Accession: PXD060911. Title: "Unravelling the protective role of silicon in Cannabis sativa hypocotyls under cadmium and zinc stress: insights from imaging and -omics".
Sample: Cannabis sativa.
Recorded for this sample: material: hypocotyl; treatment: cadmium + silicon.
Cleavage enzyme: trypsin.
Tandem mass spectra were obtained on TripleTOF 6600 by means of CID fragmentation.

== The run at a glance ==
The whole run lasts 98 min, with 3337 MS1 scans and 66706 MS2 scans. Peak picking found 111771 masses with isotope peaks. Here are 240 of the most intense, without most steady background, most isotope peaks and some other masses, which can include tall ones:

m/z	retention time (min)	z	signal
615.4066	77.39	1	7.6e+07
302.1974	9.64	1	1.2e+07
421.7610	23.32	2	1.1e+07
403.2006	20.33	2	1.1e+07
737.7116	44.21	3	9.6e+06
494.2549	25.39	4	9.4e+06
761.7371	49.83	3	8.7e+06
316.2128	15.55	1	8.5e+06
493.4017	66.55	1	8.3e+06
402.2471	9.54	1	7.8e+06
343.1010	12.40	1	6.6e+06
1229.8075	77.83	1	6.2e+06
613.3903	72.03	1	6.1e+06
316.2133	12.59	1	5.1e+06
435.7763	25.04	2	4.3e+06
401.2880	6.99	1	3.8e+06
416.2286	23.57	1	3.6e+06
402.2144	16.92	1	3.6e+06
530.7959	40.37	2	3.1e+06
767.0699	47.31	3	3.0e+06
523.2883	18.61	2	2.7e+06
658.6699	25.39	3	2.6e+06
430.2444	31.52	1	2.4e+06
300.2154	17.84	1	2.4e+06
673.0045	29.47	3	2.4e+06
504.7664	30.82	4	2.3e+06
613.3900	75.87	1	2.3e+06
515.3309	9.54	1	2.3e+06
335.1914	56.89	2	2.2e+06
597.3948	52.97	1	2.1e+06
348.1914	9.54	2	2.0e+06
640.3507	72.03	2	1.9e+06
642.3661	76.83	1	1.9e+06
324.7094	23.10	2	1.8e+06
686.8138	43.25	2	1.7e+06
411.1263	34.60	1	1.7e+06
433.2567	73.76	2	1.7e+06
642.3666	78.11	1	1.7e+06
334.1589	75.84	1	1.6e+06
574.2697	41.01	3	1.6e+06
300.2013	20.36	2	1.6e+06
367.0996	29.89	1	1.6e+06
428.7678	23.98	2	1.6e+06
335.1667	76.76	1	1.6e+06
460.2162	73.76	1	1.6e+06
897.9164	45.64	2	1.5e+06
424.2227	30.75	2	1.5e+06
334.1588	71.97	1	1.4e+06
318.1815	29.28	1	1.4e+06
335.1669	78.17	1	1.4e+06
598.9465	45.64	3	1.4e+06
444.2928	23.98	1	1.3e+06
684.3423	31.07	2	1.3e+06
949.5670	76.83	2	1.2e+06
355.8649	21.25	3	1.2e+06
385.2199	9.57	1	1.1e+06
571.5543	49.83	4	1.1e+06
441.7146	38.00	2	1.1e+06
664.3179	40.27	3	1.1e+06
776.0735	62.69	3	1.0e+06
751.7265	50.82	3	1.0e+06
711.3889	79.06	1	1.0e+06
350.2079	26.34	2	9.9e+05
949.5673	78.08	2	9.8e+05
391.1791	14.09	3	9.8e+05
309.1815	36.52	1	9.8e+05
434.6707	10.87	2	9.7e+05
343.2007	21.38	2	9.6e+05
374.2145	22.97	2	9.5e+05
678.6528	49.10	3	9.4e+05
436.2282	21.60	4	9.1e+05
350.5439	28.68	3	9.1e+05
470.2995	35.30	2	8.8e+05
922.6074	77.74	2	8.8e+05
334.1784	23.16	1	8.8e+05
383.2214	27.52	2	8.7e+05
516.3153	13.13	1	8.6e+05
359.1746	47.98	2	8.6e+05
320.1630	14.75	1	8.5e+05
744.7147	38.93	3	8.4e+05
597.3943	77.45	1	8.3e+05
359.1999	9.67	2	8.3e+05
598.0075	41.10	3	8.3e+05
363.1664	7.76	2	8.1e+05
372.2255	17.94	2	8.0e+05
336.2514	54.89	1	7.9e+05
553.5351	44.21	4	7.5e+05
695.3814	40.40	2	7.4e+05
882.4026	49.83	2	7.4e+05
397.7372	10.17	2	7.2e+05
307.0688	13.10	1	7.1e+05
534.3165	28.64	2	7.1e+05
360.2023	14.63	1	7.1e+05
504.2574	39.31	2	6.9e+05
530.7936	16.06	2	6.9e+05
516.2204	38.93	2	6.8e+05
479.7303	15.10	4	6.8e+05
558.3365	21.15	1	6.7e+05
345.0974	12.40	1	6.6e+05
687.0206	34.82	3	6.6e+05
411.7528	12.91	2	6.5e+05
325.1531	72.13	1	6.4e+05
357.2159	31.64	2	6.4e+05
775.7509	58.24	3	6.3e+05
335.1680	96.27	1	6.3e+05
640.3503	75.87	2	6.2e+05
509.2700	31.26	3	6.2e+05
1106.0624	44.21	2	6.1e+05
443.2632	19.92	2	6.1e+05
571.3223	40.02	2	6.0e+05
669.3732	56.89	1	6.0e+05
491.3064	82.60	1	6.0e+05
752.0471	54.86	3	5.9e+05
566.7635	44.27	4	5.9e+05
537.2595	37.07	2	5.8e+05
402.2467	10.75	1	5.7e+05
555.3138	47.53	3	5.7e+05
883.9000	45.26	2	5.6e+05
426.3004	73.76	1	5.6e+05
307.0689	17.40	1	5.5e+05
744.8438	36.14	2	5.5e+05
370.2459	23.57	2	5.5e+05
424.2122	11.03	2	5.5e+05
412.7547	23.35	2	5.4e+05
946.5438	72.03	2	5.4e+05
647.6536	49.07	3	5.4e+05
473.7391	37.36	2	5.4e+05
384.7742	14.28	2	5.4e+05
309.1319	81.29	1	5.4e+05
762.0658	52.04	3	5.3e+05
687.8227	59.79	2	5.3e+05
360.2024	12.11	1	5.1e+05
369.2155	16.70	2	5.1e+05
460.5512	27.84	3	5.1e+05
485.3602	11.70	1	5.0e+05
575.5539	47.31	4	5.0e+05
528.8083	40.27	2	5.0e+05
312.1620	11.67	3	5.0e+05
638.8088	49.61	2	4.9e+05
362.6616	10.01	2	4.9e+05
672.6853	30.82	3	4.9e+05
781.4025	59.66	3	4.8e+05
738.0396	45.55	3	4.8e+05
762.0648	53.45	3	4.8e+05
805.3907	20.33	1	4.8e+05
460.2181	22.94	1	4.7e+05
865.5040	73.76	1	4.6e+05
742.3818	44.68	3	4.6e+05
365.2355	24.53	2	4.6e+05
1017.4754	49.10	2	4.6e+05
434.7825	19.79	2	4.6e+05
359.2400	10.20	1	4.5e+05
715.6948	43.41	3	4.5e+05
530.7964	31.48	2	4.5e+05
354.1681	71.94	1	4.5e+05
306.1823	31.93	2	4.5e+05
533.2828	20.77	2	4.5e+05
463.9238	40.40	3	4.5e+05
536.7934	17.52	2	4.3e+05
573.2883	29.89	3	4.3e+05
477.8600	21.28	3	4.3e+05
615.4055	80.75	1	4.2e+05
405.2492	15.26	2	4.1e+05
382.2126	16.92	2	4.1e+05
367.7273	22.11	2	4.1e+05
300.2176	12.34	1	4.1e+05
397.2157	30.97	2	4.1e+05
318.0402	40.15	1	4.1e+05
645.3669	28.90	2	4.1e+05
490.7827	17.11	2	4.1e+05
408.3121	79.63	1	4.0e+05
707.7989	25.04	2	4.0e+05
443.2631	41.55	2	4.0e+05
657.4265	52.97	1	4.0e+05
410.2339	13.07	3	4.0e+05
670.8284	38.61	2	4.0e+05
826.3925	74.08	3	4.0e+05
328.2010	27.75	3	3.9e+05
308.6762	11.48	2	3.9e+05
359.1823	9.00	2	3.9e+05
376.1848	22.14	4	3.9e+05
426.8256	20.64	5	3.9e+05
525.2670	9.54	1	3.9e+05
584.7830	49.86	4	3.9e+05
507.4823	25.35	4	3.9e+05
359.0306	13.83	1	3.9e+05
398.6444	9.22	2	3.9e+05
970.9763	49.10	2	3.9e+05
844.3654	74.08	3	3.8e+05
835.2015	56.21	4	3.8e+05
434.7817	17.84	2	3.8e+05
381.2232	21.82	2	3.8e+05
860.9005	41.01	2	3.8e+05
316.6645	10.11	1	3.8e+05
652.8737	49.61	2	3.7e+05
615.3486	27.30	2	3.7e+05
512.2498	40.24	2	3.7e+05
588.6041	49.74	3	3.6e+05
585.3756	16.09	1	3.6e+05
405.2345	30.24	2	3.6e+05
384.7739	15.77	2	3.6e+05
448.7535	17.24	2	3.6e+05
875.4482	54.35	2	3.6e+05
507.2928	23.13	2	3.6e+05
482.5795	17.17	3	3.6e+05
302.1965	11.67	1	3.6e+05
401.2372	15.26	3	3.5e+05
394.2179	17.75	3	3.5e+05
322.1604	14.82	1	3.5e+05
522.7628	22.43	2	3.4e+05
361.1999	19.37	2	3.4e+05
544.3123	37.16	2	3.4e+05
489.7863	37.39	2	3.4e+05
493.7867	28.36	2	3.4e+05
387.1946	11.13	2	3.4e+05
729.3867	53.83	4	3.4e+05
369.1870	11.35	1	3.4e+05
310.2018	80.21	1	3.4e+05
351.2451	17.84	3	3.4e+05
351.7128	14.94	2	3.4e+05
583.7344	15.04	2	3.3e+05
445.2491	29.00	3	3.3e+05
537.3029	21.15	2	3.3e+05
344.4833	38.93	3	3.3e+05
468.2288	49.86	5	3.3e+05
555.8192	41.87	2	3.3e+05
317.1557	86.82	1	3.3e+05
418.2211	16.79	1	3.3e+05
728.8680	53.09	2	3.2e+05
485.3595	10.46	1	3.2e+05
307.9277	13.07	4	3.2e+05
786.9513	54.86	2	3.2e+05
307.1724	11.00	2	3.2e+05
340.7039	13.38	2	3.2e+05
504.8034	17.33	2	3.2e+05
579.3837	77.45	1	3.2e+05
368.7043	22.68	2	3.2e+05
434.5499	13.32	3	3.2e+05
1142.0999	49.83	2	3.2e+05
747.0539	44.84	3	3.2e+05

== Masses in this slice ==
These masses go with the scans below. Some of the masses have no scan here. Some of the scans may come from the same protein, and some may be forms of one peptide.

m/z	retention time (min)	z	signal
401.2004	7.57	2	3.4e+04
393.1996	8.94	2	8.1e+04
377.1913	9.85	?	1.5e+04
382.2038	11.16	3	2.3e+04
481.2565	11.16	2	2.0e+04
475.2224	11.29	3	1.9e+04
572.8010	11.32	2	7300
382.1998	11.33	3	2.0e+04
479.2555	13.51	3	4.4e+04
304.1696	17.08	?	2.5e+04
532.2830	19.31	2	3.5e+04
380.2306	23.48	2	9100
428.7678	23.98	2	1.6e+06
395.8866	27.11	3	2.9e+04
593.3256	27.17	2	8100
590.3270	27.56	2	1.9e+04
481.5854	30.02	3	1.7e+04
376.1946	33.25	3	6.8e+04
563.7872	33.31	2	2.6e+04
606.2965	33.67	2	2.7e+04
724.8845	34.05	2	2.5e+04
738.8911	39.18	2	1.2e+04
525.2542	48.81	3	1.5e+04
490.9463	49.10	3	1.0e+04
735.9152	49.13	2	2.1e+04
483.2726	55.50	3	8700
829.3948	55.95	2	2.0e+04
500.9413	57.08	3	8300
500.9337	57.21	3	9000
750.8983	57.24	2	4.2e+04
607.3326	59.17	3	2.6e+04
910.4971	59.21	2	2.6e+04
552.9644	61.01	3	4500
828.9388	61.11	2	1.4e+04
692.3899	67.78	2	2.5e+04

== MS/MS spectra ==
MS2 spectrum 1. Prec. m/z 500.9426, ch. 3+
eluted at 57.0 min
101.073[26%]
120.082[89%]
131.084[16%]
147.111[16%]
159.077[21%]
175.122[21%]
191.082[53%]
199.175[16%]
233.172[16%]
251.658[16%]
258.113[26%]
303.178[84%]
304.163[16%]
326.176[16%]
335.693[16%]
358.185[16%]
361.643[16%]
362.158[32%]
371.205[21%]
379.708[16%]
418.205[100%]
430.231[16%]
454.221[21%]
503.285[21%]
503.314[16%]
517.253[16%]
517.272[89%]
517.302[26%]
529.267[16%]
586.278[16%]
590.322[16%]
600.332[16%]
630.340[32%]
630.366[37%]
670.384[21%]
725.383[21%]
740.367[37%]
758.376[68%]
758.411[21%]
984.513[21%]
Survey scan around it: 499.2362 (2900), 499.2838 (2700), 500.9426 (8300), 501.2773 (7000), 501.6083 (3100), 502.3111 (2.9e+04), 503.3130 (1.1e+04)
Sequence: SALQEITQLVDQR
Reliability: secure, 99%
Annotated peaks:
mz,ion
418.205,y3
517.272,y4
303.178,y2
630.366,y5
159.077,b2
175.122,y1
371.205,y6-NH3²⁺
725.383,b7-H2O
758.411,y6
131.084,a2
379.708,y6²⁺
430.231,y7²⁺
529.267,b5

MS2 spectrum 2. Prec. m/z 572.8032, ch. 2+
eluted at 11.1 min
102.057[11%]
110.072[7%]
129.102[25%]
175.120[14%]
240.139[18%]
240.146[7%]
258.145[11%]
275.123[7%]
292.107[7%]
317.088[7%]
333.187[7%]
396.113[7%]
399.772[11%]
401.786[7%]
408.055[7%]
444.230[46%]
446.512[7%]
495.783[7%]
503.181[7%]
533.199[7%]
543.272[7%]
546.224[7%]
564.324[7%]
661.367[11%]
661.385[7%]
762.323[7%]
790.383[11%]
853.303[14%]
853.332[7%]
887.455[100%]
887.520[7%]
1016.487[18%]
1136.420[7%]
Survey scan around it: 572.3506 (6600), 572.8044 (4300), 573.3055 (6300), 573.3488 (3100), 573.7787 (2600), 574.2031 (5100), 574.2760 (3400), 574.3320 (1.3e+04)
Sequence: KEPESQLASR
Reliability: secure, 99%
Annotated peaks:
mz,ion
887.455,y8
444.230,y8²⁺
240.139,b2-H2O
1016.487,y9
175.120,y1
258.145,b2
661.367,y6
333.187,y3

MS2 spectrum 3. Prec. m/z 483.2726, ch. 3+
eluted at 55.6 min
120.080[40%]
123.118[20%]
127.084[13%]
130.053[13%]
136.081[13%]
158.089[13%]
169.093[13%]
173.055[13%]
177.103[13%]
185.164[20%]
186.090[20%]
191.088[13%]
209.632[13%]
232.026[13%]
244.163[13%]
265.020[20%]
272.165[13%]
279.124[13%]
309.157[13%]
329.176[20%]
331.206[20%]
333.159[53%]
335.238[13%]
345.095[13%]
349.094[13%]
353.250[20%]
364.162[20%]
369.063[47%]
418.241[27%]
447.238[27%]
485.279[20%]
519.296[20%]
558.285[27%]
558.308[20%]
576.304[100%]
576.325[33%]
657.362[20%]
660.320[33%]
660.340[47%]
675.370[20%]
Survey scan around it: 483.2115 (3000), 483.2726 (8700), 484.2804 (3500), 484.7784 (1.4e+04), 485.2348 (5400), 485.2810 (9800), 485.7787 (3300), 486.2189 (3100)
Sequence: NAFLVDIVGTSVGR
Reliability: secure, 99%
Annotated peaks:
mz,ion
576.304,y6
333.159,b3
660.340,b6
120.080,Imm-F
418.241,y4
186.090,b2
331.206,y3
519.296,y5
558.308,y6-H2O
657.362,y7-H2O
675.370,y7

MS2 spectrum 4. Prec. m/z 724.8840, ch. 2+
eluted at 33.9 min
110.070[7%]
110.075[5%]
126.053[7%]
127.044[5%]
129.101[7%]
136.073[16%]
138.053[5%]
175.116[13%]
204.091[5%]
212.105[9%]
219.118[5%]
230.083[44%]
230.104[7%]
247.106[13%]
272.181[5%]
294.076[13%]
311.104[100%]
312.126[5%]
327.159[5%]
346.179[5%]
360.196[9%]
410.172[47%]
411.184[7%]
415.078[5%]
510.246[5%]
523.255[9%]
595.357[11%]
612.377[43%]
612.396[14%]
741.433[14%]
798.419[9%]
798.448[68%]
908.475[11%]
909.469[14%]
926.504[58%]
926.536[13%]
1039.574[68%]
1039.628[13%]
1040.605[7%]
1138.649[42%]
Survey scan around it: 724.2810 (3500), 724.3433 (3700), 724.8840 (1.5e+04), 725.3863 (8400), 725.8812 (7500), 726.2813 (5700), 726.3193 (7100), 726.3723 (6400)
Sequence: YM(ox)VIQGEPGAVIR
Reliability: secure, 99%
Annotated peaks:
mz,ion
311.104,b2
1039.574,y10
798.448,y8
926.504,y9
410.172,b3
612.377,y6
1138.649,y11
136.073,Imm-Y
741.433,y7
909.469,y9-NH3
175.116,y1
247.106,b2-CH4SO
595.357,y6-NH3
908.475,y9-H2O
360.196,int M(ox)VI
523.255,b4

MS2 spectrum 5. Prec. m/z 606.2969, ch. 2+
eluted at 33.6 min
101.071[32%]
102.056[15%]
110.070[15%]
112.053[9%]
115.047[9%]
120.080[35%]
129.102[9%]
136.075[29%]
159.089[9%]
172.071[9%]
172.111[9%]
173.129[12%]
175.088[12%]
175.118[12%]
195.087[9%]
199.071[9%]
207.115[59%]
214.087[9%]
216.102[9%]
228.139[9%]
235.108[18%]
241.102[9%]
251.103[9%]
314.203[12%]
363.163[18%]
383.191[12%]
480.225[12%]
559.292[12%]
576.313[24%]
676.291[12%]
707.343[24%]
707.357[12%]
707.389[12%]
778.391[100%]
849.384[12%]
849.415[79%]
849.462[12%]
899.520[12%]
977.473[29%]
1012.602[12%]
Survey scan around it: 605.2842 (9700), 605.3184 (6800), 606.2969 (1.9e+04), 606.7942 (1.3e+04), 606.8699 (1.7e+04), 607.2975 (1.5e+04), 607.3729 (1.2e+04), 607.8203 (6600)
Sequence: SFQAAMNSLSR
Reliability: secure, 99%
Annotated peaks:
mz,ion
778.391,y7
849.415,y8
207.115,a2
120.080,Imm-F
101.071,Imm-Q
977.473,y9
576.313,y5
235.108,b2
363.163,b3
175.118,y1
559.292,y5-NH3
707.357,y6

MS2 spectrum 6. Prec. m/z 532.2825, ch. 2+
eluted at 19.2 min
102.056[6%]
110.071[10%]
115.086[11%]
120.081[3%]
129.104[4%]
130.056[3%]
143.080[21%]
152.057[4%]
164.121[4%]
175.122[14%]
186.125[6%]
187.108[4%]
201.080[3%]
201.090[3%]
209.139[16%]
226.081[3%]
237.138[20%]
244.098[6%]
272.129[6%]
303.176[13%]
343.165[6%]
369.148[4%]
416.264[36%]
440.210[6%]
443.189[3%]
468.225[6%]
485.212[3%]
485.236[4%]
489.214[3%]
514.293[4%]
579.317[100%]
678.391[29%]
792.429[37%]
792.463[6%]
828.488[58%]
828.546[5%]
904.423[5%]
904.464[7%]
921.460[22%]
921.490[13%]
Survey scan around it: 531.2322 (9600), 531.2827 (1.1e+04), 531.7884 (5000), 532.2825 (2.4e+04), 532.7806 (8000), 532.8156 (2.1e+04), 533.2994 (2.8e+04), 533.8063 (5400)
Sequence: AAENVYIQR
Reliability: secure, 99%
Annotated peaks:
mz,ion
579.317,y4
792.429,y6
416.264,y3
678.391,y5
143.080,b2
175.122,y1
921.490,y7
303.176,y2
115.086,a2
904.464,y7-NH3
102.056,Imm-E
272.129,b3
369.148,b4-NH3
485.236,b5

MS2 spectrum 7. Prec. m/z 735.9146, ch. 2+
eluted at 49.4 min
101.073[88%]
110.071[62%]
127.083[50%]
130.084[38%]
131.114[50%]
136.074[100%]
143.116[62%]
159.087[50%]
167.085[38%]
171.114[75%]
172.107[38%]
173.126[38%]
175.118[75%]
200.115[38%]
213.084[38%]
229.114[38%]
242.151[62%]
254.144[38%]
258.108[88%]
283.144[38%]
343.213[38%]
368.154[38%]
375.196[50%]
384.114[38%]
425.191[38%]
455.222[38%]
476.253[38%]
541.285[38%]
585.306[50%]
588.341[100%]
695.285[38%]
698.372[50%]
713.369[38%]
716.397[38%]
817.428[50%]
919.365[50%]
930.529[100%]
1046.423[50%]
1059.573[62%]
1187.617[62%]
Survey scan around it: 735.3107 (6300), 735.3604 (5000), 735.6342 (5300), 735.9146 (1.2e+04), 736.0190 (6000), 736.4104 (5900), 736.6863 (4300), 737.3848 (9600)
Sequence: AVLQEITQIAEQK
Reliability: probable, 90%
Annotated peaks:
mz,ion
588.341,y5
930.529,y8
101.073,Imm-Q
171.114,b2
143.116,a2
1059.573,y9
1187.617,y10
585.306,y10-H2O²⁺
698.372,y6-H2O
817.428,y7
130.084,y1-NH3
716.397,y6

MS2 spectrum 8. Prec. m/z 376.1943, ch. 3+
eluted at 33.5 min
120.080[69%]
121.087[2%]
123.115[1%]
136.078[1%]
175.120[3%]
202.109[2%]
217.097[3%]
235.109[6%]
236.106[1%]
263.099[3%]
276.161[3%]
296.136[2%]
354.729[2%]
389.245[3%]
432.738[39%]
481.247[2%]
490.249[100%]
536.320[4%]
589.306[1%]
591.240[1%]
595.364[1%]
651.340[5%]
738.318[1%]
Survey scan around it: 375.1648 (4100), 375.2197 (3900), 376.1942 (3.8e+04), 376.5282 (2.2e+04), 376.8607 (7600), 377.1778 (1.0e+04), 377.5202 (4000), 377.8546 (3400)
Sequence: FDGRDFLTR
Reliability: secure, 99%
Annotated peaks:
mz,ion
490.249,y8²⁺
120.080,Imm-F
432.738,y7²⁺
235.109,a2
651.340,y5
536.320,y4
389.245,y3
175.120,y1
263.099,b2
296.136,b5²⁺
481.247,y8-H2O²⁺
738.318,b6

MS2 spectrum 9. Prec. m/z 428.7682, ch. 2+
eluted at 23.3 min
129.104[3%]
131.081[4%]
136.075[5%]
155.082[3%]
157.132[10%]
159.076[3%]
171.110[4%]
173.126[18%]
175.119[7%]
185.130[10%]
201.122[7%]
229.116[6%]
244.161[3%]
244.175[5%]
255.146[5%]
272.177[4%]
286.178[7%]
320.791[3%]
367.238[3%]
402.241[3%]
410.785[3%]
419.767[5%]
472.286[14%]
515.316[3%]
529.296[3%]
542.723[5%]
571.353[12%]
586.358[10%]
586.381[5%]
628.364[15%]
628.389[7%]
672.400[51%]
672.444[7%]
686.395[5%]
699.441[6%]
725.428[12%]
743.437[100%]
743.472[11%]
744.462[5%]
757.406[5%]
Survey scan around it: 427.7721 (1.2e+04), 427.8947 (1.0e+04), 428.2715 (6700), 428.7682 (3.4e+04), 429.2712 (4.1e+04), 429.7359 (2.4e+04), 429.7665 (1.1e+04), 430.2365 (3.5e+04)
Sequence: SLAISLPR
Reliability: uncertain, 50%
Other contenders: LASIPTVR [outside chance, 15%]; anything else [outside chance, 35%]
More than one peptide fits the precursor and some of the fragments.
Annotated peaks (top candidate):
mz,ion
173.126,a2
472.286,b5
175.119,y1
201.122,b2
255.146,y2-NH3
419.767,precursor-H2O²⁺
272.177,y2
367.238,b4-H2O

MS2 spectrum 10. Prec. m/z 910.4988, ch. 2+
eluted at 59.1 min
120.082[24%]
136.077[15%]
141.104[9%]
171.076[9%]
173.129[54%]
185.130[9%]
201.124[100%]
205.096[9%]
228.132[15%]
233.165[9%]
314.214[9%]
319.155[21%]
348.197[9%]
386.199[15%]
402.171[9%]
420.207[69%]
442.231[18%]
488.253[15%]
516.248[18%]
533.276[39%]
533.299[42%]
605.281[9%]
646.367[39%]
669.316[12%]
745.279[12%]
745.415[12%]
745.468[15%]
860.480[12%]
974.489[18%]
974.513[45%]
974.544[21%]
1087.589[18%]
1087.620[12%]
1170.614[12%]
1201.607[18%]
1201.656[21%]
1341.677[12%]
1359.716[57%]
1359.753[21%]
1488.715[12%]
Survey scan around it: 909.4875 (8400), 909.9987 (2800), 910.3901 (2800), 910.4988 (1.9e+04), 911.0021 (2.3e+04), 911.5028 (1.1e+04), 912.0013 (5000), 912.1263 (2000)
Sequence: SLIFGTNLNDVIITGDK
Reliability: secure, 99%
Annotated peaks:
mz,ion
201.124,b2
420.207,y4
1359.716,y13
173.129,a2
974.513,y9
533.299,y5
646.367,y6
120.082,Imm-F
319.155,y3
1201.656,y11
442.231,int LNDV
1087.589,y10
228.132,int NL
860.480,y8
1341.677,y13-H2O
205.096,int FG

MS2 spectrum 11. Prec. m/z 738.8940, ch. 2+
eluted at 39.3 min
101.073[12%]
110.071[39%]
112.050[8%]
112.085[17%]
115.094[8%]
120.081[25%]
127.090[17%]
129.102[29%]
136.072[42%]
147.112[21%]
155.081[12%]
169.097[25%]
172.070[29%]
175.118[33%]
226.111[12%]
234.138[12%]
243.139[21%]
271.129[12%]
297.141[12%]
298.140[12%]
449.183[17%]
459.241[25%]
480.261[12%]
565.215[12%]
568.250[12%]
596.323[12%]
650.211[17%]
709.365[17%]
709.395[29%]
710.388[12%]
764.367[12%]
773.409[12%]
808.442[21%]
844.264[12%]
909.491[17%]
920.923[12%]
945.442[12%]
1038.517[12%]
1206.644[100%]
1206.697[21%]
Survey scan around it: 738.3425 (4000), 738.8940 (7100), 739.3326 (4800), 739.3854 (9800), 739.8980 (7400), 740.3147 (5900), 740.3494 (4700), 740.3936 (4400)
Sequence: GNVPAETVFQTVSK
Reliability: secure, 99%
Annotated peaks:
mz,ion
1206.644,y11
129.102,y1-H2O
172.070,b2
709.395,y6
120.081,Imm-F
147.112,y1
243.139,a3
808.442,y7
909.491,y8
298.140,int PAE
710.388,y13²⁺

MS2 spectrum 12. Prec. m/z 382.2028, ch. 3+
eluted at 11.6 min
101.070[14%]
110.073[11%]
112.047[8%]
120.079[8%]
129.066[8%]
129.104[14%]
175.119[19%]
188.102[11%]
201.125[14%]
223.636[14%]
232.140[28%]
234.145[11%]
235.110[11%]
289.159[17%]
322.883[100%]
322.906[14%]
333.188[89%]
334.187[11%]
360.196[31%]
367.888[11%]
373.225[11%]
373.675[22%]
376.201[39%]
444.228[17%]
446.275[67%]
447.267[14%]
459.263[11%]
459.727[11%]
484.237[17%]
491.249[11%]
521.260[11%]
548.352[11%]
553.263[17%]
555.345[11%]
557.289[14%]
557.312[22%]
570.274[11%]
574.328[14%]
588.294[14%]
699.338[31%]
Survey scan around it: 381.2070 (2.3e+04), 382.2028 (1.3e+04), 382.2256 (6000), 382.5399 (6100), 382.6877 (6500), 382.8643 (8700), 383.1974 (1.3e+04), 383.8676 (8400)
Same neutral mass as scan 2, at another charge. The peaks in common include scan 2's y1, y3 and y8²⁺.
Sequence: KEPESQLASR
Reliability: secure, 99%
Annotated peaks:
mz,ion
333.188,y3
446.275,y4
376.201,precursor-H2O³⁺
699.338,b6
557.312,y5-NH3
175.119,y1
444.228,y8²⁺
484.237,b4
553.263,b5-H2O
101.070,Imm-Q
223.636,y4²⁺
574.328,y5

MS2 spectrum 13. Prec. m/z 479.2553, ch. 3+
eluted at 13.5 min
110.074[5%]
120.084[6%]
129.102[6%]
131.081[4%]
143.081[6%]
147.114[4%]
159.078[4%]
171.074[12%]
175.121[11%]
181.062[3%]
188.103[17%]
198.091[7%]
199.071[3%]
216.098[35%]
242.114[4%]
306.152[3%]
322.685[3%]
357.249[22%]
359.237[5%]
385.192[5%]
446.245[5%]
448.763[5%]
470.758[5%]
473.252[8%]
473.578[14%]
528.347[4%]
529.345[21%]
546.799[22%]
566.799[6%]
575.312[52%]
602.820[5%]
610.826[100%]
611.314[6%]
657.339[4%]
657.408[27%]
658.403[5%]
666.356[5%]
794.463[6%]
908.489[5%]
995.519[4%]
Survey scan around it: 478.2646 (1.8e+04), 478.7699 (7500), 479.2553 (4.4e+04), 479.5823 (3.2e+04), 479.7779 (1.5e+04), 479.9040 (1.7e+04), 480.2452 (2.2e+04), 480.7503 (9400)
Sequence: NTAGPSNHQAVALR
Reliability: secure, 99%
Annotated peaks:
mz,ion
610.826,y12²⁺
575.312,y11²⁺
216.098,b2
657.408,y6
546.799,y10²⁺
529.345,y5
188.103,a2
473.578,precursor-NH3³⁺
175.121,y1
473.252,precursor-H2O³⁺
198.091,b2-H2O
794.463,y7
566.799,y11-NH3²⁺
110.074,Imm-H
359.237,y3
908.489,y8
446.245,y8-NH3²⁺
242.114,int GPS
995.519,y9
199.071,b2-NH3

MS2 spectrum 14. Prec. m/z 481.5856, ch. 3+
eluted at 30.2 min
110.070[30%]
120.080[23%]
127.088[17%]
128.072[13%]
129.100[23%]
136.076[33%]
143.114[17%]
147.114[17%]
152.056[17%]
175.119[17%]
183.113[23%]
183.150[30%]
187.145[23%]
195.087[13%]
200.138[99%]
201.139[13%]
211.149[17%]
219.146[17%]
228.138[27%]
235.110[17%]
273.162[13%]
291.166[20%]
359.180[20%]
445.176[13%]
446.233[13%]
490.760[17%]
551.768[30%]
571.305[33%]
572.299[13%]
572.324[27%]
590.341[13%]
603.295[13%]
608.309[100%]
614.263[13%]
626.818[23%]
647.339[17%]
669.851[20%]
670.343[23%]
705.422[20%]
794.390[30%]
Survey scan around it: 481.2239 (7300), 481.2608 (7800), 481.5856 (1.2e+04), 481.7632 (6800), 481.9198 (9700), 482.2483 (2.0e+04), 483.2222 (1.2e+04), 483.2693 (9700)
Sequence: NLINGHFVDAASGK
Reliability: probable, 90%
Annotated peaks:
mz,ion
608.309,y12²⁺
200.138,a2
110.070,Imm-H
551.768,y11²⁺
794.390,y8
228.138,b2
120.080,Imm-F
291.166,y3
147.114,y1
647.339,y7
195.087,int GH

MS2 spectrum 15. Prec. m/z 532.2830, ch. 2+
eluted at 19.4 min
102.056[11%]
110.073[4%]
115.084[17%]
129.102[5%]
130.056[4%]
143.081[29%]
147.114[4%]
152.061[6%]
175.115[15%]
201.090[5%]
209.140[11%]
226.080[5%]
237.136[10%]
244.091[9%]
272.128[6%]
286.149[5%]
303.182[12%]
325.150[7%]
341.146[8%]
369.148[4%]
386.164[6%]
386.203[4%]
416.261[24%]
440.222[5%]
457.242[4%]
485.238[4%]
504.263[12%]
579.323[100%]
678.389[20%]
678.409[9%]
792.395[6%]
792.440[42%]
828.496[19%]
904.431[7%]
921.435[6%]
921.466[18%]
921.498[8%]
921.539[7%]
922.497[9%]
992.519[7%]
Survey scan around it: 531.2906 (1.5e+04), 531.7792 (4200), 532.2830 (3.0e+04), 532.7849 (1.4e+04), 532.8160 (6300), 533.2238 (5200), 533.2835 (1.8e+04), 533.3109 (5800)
Same precursor as scan 6 and at about the same time. Shared peaks include scan 6's b2, b3, b5, y2, y3, y4, y5 and y6.
Sequence: AAENVYIQR
Reliability: secure, 99%
Annotated peaks:
mz,ion
579.323,y4
792.440,y6
143.081,b2
416.261,y3
678.389,y5
921.466,y7
303.182,y2
102.056,Imm-E
244.091,int EN
992.519,y8
272.128,b3
386.164,b4
226.080,int EN-H2O
286.149,y2-NH3
369.148,b4-NH3
457.242,a5
485.238,b5

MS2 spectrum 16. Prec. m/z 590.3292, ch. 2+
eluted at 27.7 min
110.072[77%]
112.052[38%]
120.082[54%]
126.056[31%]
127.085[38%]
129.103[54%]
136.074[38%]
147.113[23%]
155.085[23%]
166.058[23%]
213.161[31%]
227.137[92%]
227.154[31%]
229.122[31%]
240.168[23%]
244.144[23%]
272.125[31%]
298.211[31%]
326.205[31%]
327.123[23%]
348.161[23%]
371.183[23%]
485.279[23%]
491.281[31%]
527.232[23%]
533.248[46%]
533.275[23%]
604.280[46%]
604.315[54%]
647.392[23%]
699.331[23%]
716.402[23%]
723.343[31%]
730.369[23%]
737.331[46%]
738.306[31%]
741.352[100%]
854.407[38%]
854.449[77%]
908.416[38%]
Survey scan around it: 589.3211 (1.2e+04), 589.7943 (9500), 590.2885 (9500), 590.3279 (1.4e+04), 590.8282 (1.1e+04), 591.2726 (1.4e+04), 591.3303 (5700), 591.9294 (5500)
Sequence: (ac)-ALVLHAGNTNK
Reliability: secure, 99%
Annotated peaks:
mz,ion
741.352,y7
227.137,b2
110.072,Imm-H
854.449,y8
129.103,y1-H2O
604.315,y6
298.211,a3
326.205,b3
723.343,y7-H2O
147.113,y1
371.183,y7²⁺
533.275,y5
647.392,b6

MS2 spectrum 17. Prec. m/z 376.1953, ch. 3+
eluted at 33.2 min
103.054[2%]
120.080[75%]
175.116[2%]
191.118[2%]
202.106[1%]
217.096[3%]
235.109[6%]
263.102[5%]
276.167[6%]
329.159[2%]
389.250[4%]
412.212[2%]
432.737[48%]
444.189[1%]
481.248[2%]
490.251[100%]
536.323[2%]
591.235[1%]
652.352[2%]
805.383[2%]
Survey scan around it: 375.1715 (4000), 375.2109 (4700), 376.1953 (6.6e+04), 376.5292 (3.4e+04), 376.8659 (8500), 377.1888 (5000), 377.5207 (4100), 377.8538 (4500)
The same precursor as scan 8 and at about the same time. Recurring here: that scan's b2, y1, y3, y4, y7²⁺ and y8²⁺.
Sequence: FDGRDFLTR
Reliability: secure, 99%
Annotated peaks:
mz,ion
490.251,y8²⁺
120.080,Imm-F
432.737,y7²⁺
235.109,a2
276.167,y2
263.102,b2
389.250,y3
536.323,y4
175.116,y1
481.248,y8-H2O²⁺
329.159,int DGR

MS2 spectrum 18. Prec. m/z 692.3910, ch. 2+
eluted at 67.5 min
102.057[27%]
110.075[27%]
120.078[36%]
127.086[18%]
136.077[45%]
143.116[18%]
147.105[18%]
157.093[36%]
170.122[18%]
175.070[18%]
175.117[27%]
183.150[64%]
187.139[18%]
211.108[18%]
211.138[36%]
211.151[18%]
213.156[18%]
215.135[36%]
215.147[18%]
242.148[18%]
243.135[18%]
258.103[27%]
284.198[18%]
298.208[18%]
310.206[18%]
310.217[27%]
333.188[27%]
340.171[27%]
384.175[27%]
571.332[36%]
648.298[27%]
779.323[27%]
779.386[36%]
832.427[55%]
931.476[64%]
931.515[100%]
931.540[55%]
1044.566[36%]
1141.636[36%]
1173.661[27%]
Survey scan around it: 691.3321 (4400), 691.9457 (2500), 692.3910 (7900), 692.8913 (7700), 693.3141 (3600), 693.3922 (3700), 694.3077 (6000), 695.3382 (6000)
Sequence: EIPIVLAEWWK
Reliability: probable, 90%
Annotated peaks:
mz,ion
931.515,y7
832.427,y6
215.135,a2
571.332,y9²⁺
1141.636,y9
102.057,a1
333.188,y2
243.135,b2
284.198,int VLA

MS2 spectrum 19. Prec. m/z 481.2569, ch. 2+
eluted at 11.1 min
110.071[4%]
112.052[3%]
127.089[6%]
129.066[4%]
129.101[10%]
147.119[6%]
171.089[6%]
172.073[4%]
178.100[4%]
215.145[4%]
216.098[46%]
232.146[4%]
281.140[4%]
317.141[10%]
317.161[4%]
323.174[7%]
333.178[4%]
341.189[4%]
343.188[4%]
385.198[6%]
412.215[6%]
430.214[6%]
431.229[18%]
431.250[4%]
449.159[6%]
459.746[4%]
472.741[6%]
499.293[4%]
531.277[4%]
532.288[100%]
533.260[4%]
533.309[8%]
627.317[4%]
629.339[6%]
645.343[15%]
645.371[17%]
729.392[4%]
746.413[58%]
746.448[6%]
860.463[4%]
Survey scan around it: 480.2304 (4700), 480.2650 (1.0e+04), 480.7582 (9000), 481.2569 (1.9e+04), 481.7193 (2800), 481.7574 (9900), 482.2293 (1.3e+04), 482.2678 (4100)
Sequence: TNTITAQGR
Reliability: secure, 99%
Annotated peaks:
mz,ion
532.288,y5
746.413,y7
216.098,b2
431.229,y4
645.371,y6
317.141,b3
412.215,b4-H2O
472.741,precursor-NH3²⁺
531.277,b5
729.392,y7-NH3
860.463,y8

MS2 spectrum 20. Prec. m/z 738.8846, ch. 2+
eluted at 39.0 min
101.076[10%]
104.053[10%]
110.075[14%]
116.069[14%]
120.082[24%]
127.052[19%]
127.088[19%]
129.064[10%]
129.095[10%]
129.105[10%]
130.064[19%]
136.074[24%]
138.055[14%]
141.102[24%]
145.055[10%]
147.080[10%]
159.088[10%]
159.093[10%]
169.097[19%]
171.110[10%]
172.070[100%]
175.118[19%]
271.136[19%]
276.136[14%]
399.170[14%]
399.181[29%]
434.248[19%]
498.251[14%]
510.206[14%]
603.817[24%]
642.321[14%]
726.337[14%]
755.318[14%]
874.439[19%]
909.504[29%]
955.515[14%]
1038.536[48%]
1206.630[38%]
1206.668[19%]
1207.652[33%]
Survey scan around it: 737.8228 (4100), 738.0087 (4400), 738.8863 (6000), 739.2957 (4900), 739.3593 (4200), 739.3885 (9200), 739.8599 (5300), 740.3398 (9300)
Same precursor as scan 11 and at about the same time. Recurring here: scan 11's b2, y8 and y11.
Sequence: GNVPAETVFQTVSK
Reliability: probable, 90%
Annotated peaks:
mz,ion
172.070,b2
1038.536,y9
1206.630,y11
399.181,int PAET
909.504,y8
120.082,Imm-F
603.817,y11²⁺
271.136,b3
498.251,int PAETV

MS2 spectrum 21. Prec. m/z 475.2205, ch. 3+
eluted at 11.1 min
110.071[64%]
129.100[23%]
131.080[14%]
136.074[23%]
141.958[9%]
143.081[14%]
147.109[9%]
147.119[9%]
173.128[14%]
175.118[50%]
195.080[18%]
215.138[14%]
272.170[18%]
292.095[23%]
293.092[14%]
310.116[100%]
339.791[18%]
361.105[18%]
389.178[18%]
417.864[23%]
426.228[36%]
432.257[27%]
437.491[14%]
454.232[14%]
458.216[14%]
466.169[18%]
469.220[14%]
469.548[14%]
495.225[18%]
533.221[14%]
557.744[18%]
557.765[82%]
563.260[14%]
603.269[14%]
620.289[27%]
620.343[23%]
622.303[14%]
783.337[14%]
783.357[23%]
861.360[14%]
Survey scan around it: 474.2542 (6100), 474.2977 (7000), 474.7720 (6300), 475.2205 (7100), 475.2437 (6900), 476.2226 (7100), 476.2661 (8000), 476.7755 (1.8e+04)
Sequence: DGHPSFYGHGGHR
Reliability: favoured, 80%
Other contenders: anything else [outside chance, 20%]
Annotated peaks:
mz,ion
310.116,b3
557.765,y10²⁺
110.071,Imm-H
175.118,y1
426.228,y4
136.074,Imm-Y
417.864,y11³⁺
783.357,y7
195.080,b4-H2O²⁺
495.225,int PSFY
469.220,precursor-H2O³⁺
469.548,precursor-NH3³⁺
603.269,y6-NH3
861.360,b8

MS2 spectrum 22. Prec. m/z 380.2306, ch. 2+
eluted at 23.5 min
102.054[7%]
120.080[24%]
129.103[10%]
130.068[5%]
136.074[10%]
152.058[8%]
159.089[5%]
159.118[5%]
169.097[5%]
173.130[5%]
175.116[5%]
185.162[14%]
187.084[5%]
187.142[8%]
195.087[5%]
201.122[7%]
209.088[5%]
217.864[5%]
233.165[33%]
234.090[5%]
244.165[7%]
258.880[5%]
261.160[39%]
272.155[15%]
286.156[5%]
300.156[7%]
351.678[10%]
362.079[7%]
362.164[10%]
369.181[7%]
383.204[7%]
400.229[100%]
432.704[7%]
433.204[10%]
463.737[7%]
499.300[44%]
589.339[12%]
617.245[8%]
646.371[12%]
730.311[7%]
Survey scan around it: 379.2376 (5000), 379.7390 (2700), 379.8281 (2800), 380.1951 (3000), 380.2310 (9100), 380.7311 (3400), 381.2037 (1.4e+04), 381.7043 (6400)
Sequence: LFVPAGR
Reliability: probable, 90%
Annotated peaks:
mz,ion
400.229,y4
499.300,y5
261.160,b2
233.165,a2
120.080,Imm-F
646.371,y6
383.204,y4-NH3
169.097,int PA
175.116,y1
286.156,y3-NH3

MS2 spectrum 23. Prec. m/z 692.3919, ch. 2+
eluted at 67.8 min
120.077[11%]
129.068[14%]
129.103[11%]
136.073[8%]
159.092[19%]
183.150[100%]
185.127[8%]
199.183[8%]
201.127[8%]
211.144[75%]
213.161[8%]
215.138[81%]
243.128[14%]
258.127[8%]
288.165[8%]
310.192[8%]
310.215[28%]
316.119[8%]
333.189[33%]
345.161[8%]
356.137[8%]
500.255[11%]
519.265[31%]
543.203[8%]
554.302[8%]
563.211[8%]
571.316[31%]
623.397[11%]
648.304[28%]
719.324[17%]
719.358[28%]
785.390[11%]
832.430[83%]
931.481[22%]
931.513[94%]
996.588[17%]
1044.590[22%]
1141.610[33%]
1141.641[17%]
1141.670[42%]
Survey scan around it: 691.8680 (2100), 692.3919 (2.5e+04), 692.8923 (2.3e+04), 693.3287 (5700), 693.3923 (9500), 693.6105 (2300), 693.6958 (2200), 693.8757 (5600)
The same precursor as scan 18 and at about the same time. Recurring here: that scan's b2, y2, y6, y7 and y9.
Sequence: EIPIVLAEWWK
Reliability: secure, 99%
Annotated peaks:
mz,ion
931.513,y7
832.430,y6
215.138,a2
211.144,int IP
333.189,y2
519.265,y3
571.316,y9²⁺
648.304,y4
719.358,y5
1044.590,y8
159.092,Imm-W
1141.641,y9
243.128,b2
185.127,int LA

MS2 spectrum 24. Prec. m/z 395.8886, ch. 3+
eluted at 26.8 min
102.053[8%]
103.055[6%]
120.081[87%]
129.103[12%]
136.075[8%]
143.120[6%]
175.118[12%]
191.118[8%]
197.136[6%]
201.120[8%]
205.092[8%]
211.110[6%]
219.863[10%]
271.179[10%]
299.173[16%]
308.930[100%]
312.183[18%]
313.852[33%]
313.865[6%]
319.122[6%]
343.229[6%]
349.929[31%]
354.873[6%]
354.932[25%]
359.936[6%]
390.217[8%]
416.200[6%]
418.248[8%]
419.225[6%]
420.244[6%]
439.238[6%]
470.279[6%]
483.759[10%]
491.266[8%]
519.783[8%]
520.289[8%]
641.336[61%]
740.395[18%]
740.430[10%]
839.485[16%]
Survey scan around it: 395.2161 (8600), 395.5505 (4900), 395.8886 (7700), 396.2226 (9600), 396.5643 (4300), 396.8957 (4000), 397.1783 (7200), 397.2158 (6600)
Sequence: FGAAVVSLEHR
Reliability: secure, 99%
Annotated peaks:
mz,ion
120.081,Imm-F
641.336,y5
312.183,y2
740.395,y6
299.173,int GAAV
839.485,y7
175.118,y1
519.783,y10²⁺
520.289,y10²⁺ isotope
420.244,y7²⁺

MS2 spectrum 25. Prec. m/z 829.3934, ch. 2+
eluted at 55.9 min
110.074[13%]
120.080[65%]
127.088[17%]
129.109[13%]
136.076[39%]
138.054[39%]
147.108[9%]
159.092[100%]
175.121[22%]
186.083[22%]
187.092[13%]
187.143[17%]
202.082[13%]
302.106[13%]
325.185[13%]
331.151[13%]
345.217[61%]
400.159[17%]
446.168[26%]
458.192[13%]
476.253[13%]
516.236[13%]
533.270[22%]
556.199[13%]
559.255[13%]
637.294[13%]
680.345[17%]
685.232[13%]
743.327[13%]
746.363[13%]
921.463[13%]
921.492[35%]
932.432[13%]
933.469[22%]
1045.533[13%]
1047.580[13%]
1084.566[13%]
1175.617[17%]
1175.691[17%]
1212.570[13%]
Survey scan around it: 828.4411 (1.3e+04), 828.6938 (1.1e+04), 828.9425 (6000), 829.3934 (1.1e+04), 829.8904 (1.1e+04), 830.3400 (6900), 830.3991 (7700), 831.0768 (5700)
Sequence: SGWDQYGLAFGMPTK
Reliability: secure, 98%
Annotated peaks:
mz,ion
159.092,Imm-W
120.080,Imm-F
345.217,y3
136.076,Imm-Y
921.492,y9
446.168,b4
533.270,y5
680.345,y6
476.253,y4
1084.566,y10

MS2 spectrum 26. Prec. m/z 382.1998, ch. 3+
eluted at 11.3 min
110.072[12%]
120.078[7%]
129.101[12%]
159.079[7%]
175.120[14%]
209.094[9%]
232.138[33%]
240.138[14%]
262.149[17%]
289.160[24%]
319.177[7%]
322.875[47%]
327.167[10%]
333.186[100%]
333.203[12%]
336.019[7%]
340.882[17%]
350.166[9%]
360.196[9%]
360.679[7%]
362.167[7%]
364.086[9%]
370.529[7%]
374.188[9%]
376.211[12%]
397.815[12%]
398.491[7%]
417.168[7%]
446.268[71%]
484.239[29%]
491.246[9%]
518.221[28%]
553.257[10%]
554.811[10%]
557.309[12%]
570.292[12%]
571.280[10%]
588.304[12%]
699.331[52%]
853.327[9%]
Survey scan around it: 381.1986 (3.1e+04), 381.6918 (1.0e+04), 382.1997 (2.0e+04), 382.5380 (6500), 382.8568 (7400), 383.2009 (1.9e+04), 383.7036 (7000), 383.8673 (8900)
Same precursor as scan 12 and at about the same time. The peaks in common include scan 12's b4, b6, y1, y3 and y4.
Sequence: KEPESQLASR
Reliability: probable, 90%
Annotated peaks:
mz,ion
333.186,y3
446.268,y4
699.331,b6
484.239,b4
262.149,y2
175.120,y1
240.138,b2-H2O
557.309,y5-NH3
553.257,b5-H2O
571.280,b5
350.166,b6²⁺

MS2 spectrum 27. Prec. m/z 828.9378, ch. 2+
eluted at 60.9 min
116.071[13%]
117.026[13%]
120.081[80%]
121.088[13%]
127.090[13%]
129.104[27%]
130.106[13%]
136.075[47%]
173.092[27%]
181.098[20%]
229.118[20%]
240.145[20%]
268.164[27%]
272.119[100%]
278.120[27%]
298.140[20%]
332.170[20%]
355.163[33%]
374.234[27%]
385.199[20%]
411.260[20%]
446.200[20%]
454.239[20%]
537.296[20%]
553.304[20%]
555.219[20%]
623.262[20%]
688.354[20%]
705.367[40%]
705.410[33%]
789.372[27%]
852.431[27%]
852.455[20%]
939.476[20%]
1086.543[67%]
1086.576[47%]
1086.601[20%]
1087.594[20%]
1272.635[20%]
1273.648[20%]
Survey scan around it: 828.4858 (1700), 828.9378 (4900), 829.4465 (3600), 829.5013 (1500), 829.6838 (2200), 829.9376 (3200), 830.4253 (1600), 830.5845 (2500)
Sequence: VGDLSVFSFPAYNLK
Reliability: probable, 90%
Annotated peaks:
mz,ion
272.119,b3
120.081,Imm-F
1086.543,y9
136.075,Imm-Y
129.104,a2
374.234,y3
385.199,b4
446.200,int PAYN
537.296,y4
688.354,y6-NH3
852.455,y7
939.476,y8
1272.635,y11
1273.648,y11 isotope

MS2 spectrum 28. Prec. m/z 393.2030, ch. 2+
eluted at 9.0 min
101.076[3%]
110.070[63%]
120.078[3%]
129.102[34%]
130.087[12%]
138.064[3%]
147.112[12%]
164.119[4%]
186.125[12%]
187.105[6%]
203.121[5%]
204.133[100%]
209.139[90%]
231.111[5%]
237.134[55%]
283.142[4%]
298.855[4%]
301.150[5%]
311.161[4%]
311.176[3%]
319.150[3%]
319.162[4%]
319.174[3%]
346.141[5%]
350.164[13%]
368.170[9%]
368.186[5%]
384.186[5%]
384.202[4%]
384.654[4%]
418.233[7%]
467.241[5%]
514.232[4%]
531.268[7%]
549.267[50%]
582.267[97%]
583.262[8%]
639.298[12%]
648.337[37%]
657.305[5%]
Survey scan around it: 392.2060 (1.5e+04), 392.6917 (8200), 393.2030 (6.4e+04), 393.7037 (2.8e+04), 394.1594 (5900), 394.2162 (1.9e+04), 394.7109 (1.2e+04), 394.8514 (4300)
Sequence: HVMVDGK
Reliability: secure, 99%
Annotated peaks:
mz,ion
204.133,y2
582.267,b5
209.139,a2
110.070,Imm-H
237.134,b2
549.267,y5
648.337,y6
129.102,y1-H2O
350.164,b3-H2O
147.112,y1
130.087,y1-NH3
186.125,y2-H2O
639.298,b6
368.170,b3
418.233,y4
187.105,y2-NH3
301.150,y3-H2O
346.141,int MVD
467.241,b4
319.162,y3
384.202,precursor-H2O²⁺

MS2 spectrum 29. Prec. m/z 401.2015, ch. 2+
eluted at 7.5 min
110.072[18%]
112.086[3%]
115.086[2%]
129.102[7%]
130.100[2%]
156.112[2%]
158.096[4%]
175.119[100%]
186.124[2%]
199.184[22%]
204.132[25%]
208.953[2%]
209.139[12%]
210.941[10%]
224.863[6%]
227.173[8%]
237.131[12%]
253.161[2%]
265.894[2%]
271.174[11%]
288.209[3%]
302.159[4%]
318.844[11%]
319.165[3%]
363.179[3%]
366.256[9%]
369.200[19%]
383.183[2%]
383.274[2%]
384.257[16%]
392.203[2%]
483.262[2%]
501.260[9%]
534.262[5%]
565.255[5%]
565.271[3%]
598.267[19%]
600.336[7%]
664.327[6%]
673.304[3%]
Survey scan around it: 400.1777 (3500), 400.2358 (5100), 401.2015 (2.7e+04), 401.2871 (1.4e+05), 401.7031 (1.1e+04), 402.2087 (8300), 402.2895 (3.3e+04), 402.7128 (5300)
Against scan 28, the neutral mass is about 16.00 Da heavier. Recurring here: scan 28's b2, y2 and y3. Moved by the same mass: scan 28's b5 to 598.267, y5 to 565.271, y6 to 664.327.
Sequence: HVM(ox)VDGK
Reliability: probable, 95%
Annotated peaks:
mz,ion
204.132,y2
369.200,precursor-CH4SO²⁺
598.267,b5
110.072,Imm-H
209.139,a2
237.131,b2
600.336,y6-CH4SO
129.102,y1-H2O
664.327,y6
534.262,b5-CH4SO
319.165,y3
565.271,y5
186.124,y2-H2O

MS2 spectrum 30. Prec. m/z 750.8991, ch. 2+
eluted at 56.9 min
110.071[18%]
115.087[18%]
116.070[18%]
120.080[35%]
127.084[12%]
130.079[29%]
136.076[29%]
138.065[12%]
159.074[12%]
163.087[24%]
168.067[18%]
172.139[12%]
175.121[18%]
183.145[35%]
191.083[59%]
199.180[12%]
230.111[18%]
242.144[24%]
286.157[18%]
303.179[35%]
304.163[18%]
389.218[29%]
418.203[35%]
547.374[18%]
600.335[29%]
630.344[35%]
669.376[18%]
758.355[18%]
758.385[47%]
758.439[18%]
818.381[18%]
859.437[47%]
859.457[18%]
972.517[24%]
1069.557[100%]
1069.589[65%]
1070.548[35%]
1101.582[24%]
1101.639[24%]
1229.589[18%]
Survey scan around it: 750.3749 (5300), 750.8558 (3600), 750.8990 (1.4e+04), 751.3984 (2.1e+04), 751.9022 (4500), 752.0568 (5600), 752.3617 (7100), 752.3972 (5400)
The same neutral mass as scan 1, at another charge and at about the same time. Shared peaks include scan 1's b2, y1, y2 and y3.
Sequence: SALQEITQLVDQR
Reliability: probable, 90%
Annotated peaks:
mz,ion
303.179,y2
418.203,y3
1101.582,y9
175.121,y1
859.457,y7
159.074,b2

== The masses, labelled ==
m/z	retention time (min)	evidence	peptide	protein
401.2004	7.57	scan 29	HVM(ox)VDGK	glucan endo-1,3-beta-D-glucosidase (A0A803PWV8)
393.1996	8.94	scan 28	HVMVDGK	glucan endo-1,3-beta-D-glucosidase (A0A803PWV8)
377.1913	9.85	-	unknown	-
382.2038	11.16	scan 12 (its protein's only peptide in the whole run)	KEPESQLASR	Ribosomal protein L17 (A0A7J6ET73) (rests on one peptide)
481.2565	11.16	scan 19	TNTITAQGR	Pectinesterase (A0A803P2R3)
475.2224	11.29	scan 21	DGHPSFYGHGGHR (uncertain)	Trichome birefringence-like N-terminal domain-containing protein (A0A7J6G0L6), if the peptide is right
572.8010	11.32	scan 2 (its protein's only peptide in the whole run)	KEPESQLASR	Ribosomal protein L17 (A0A7J6ET73) (rests on one peptide)
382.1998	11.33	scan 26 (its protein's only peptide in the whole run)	KEPESQLASR	Ribosomal protein L17 (A0A7J6ET73) (rests on one peptide)
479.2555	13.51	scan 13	NTAGPSNHQAVALR	Pectinesterase (A0A803P2R3)
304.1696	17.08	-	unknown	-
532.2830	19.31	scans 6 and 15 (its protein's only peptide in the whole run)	AAENVYIQR	ATPase inhibitor (A0A7J6DQN1) (rests on one peptide)
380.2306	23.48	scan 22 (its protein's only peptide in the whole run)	LFVPAGR	Polygalacturonase (A0A803NQ23) (rests on one peptide)
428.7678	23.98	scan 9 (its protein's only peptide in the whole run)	SLAISLPR (uncertain)	Bifunctional inhibitor/plant lipid transfer protein/seed storage helical domain-containing protein (A0A7J6E0J1), if the peptide is right (rests on one peptide)
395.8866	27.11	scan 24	FGAAVVSLEHR	B box-type domain-containing protein (A0A803PFK9)
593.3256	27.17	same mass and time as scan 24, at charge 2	FGAAVVSLEHR	B box-type domain-containing protein (A0A803PFK9)
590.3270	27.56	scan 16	(ac)-ALVLHAGNTNK	Elongation factor 1-gamma (A0AB40E5P9)
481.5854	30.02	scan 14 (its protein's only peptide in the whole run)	NLINGHFVDAASGK	aldehyde dehydrogenase (NAD(+)) (A0A7J6EZ64) (rests on one peptide)
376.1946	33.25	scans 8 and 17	FDGRDFLTR	Trichome birefringence-like N-terminal domain-containing protein (A0A7J6G0L6)
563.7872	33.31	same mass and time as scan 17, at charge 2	FDGRDFLTR	Trichome birefringence-like N-terminal domain-containing protein (A0A7J6G0L6)
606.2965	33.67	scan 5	SFQAAMNSLSR	Polygalacturonase (A0A7J6GNZ2)
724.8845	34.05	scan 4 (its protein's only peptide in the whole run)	YM(ox)VIQGEPGAVIR	Profilin (A0A7J6H491) (rests on one peptide)
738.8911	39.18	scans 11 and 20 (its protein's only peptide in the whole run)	GNVPAETVFQTVSK	HMA domain-containing protein (A0A7J6FB76) (rests on one peptide)
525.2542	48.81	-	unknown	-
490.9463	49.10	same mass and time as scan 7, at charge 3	AVLQEITQIAEQK	B box-type domain-containing protein (A0A803PFK9)
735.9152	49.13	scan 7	AVLQEITQIAEQK	B box-type domain-containing protein (A0A803PFK9)
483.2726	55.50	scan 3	NAFLVDIVGTSVGR	Trichome birefringence-like N-terminal domain-containing protein (A0A7J6G0L6)
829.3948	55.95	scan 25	SGWDQYGLAFGMPTK	Polygalacturonase (A0A7J6GNZ2)
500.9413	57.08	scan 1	SALQEITQLVDQR	B box-type domain-containing protein (A0A803PFK9)
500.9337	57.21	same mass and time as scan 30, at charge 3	SALQEITQLVDQR	B box-type domain-containing protein (A0A803PFK9)
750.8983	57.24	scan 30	SALQEITQLVDQR	B box-type domain-containing protein (A0A803PFK9)
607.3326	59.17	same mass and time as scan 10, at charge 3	SLIFGTNLNDVIITGDK	Polygalacturonase (A0A7J6GNZ2)
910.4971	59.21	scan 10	SLIFGTNLNDVIITGDK	Polygalacturonase (A0A7J6GNZ2)
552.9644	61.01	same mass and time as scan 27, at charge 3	VGDLSVFSFPAYNLK	Trichome birefringence-like N-terminal domain-containing protein (A0A7J6G0L6)
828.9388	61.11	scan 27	VGDLSVFSFPAYNLK	Trichome birefringence-like N-terminal domain-containing protein (A0A7J6G0L6)
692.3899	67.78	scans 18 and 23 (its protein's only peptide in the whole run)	EIPIVLAEWWK	Laccase (A0A7J6I2B4) (rests on one peptide)

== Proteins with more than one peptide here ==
- Scans 1, 7, 24 and 30: 3 peptides of B box-type domain-containing protein (A0A803PFK9). These scans cover residues 328-340, 609-619 and 727-739 of its 985 residues.
- Scans 3, 8, 17 and 27: 3 peptides of Trichome birefringence-like N-terminal domain-containing protein (F8388_025412, A0A7J6G0L6). These scans cover residues 124-132, 171-185 and 191-204 of its 391 residues. Scan 21 may belong here too.
- Scans 5, 10 and 25: 3 peptides of Polygalacturonase (F8388_023521, A0A7J6GNZ2). These scans cover residues 77-87, 155-171 and 260-274 of its 465 residues.
- Scans 13 and 19: 2 peptides of Pectinesterase (A0A803P2R3). These scans cover residues 318-331 and 394-402 of its 531 residues.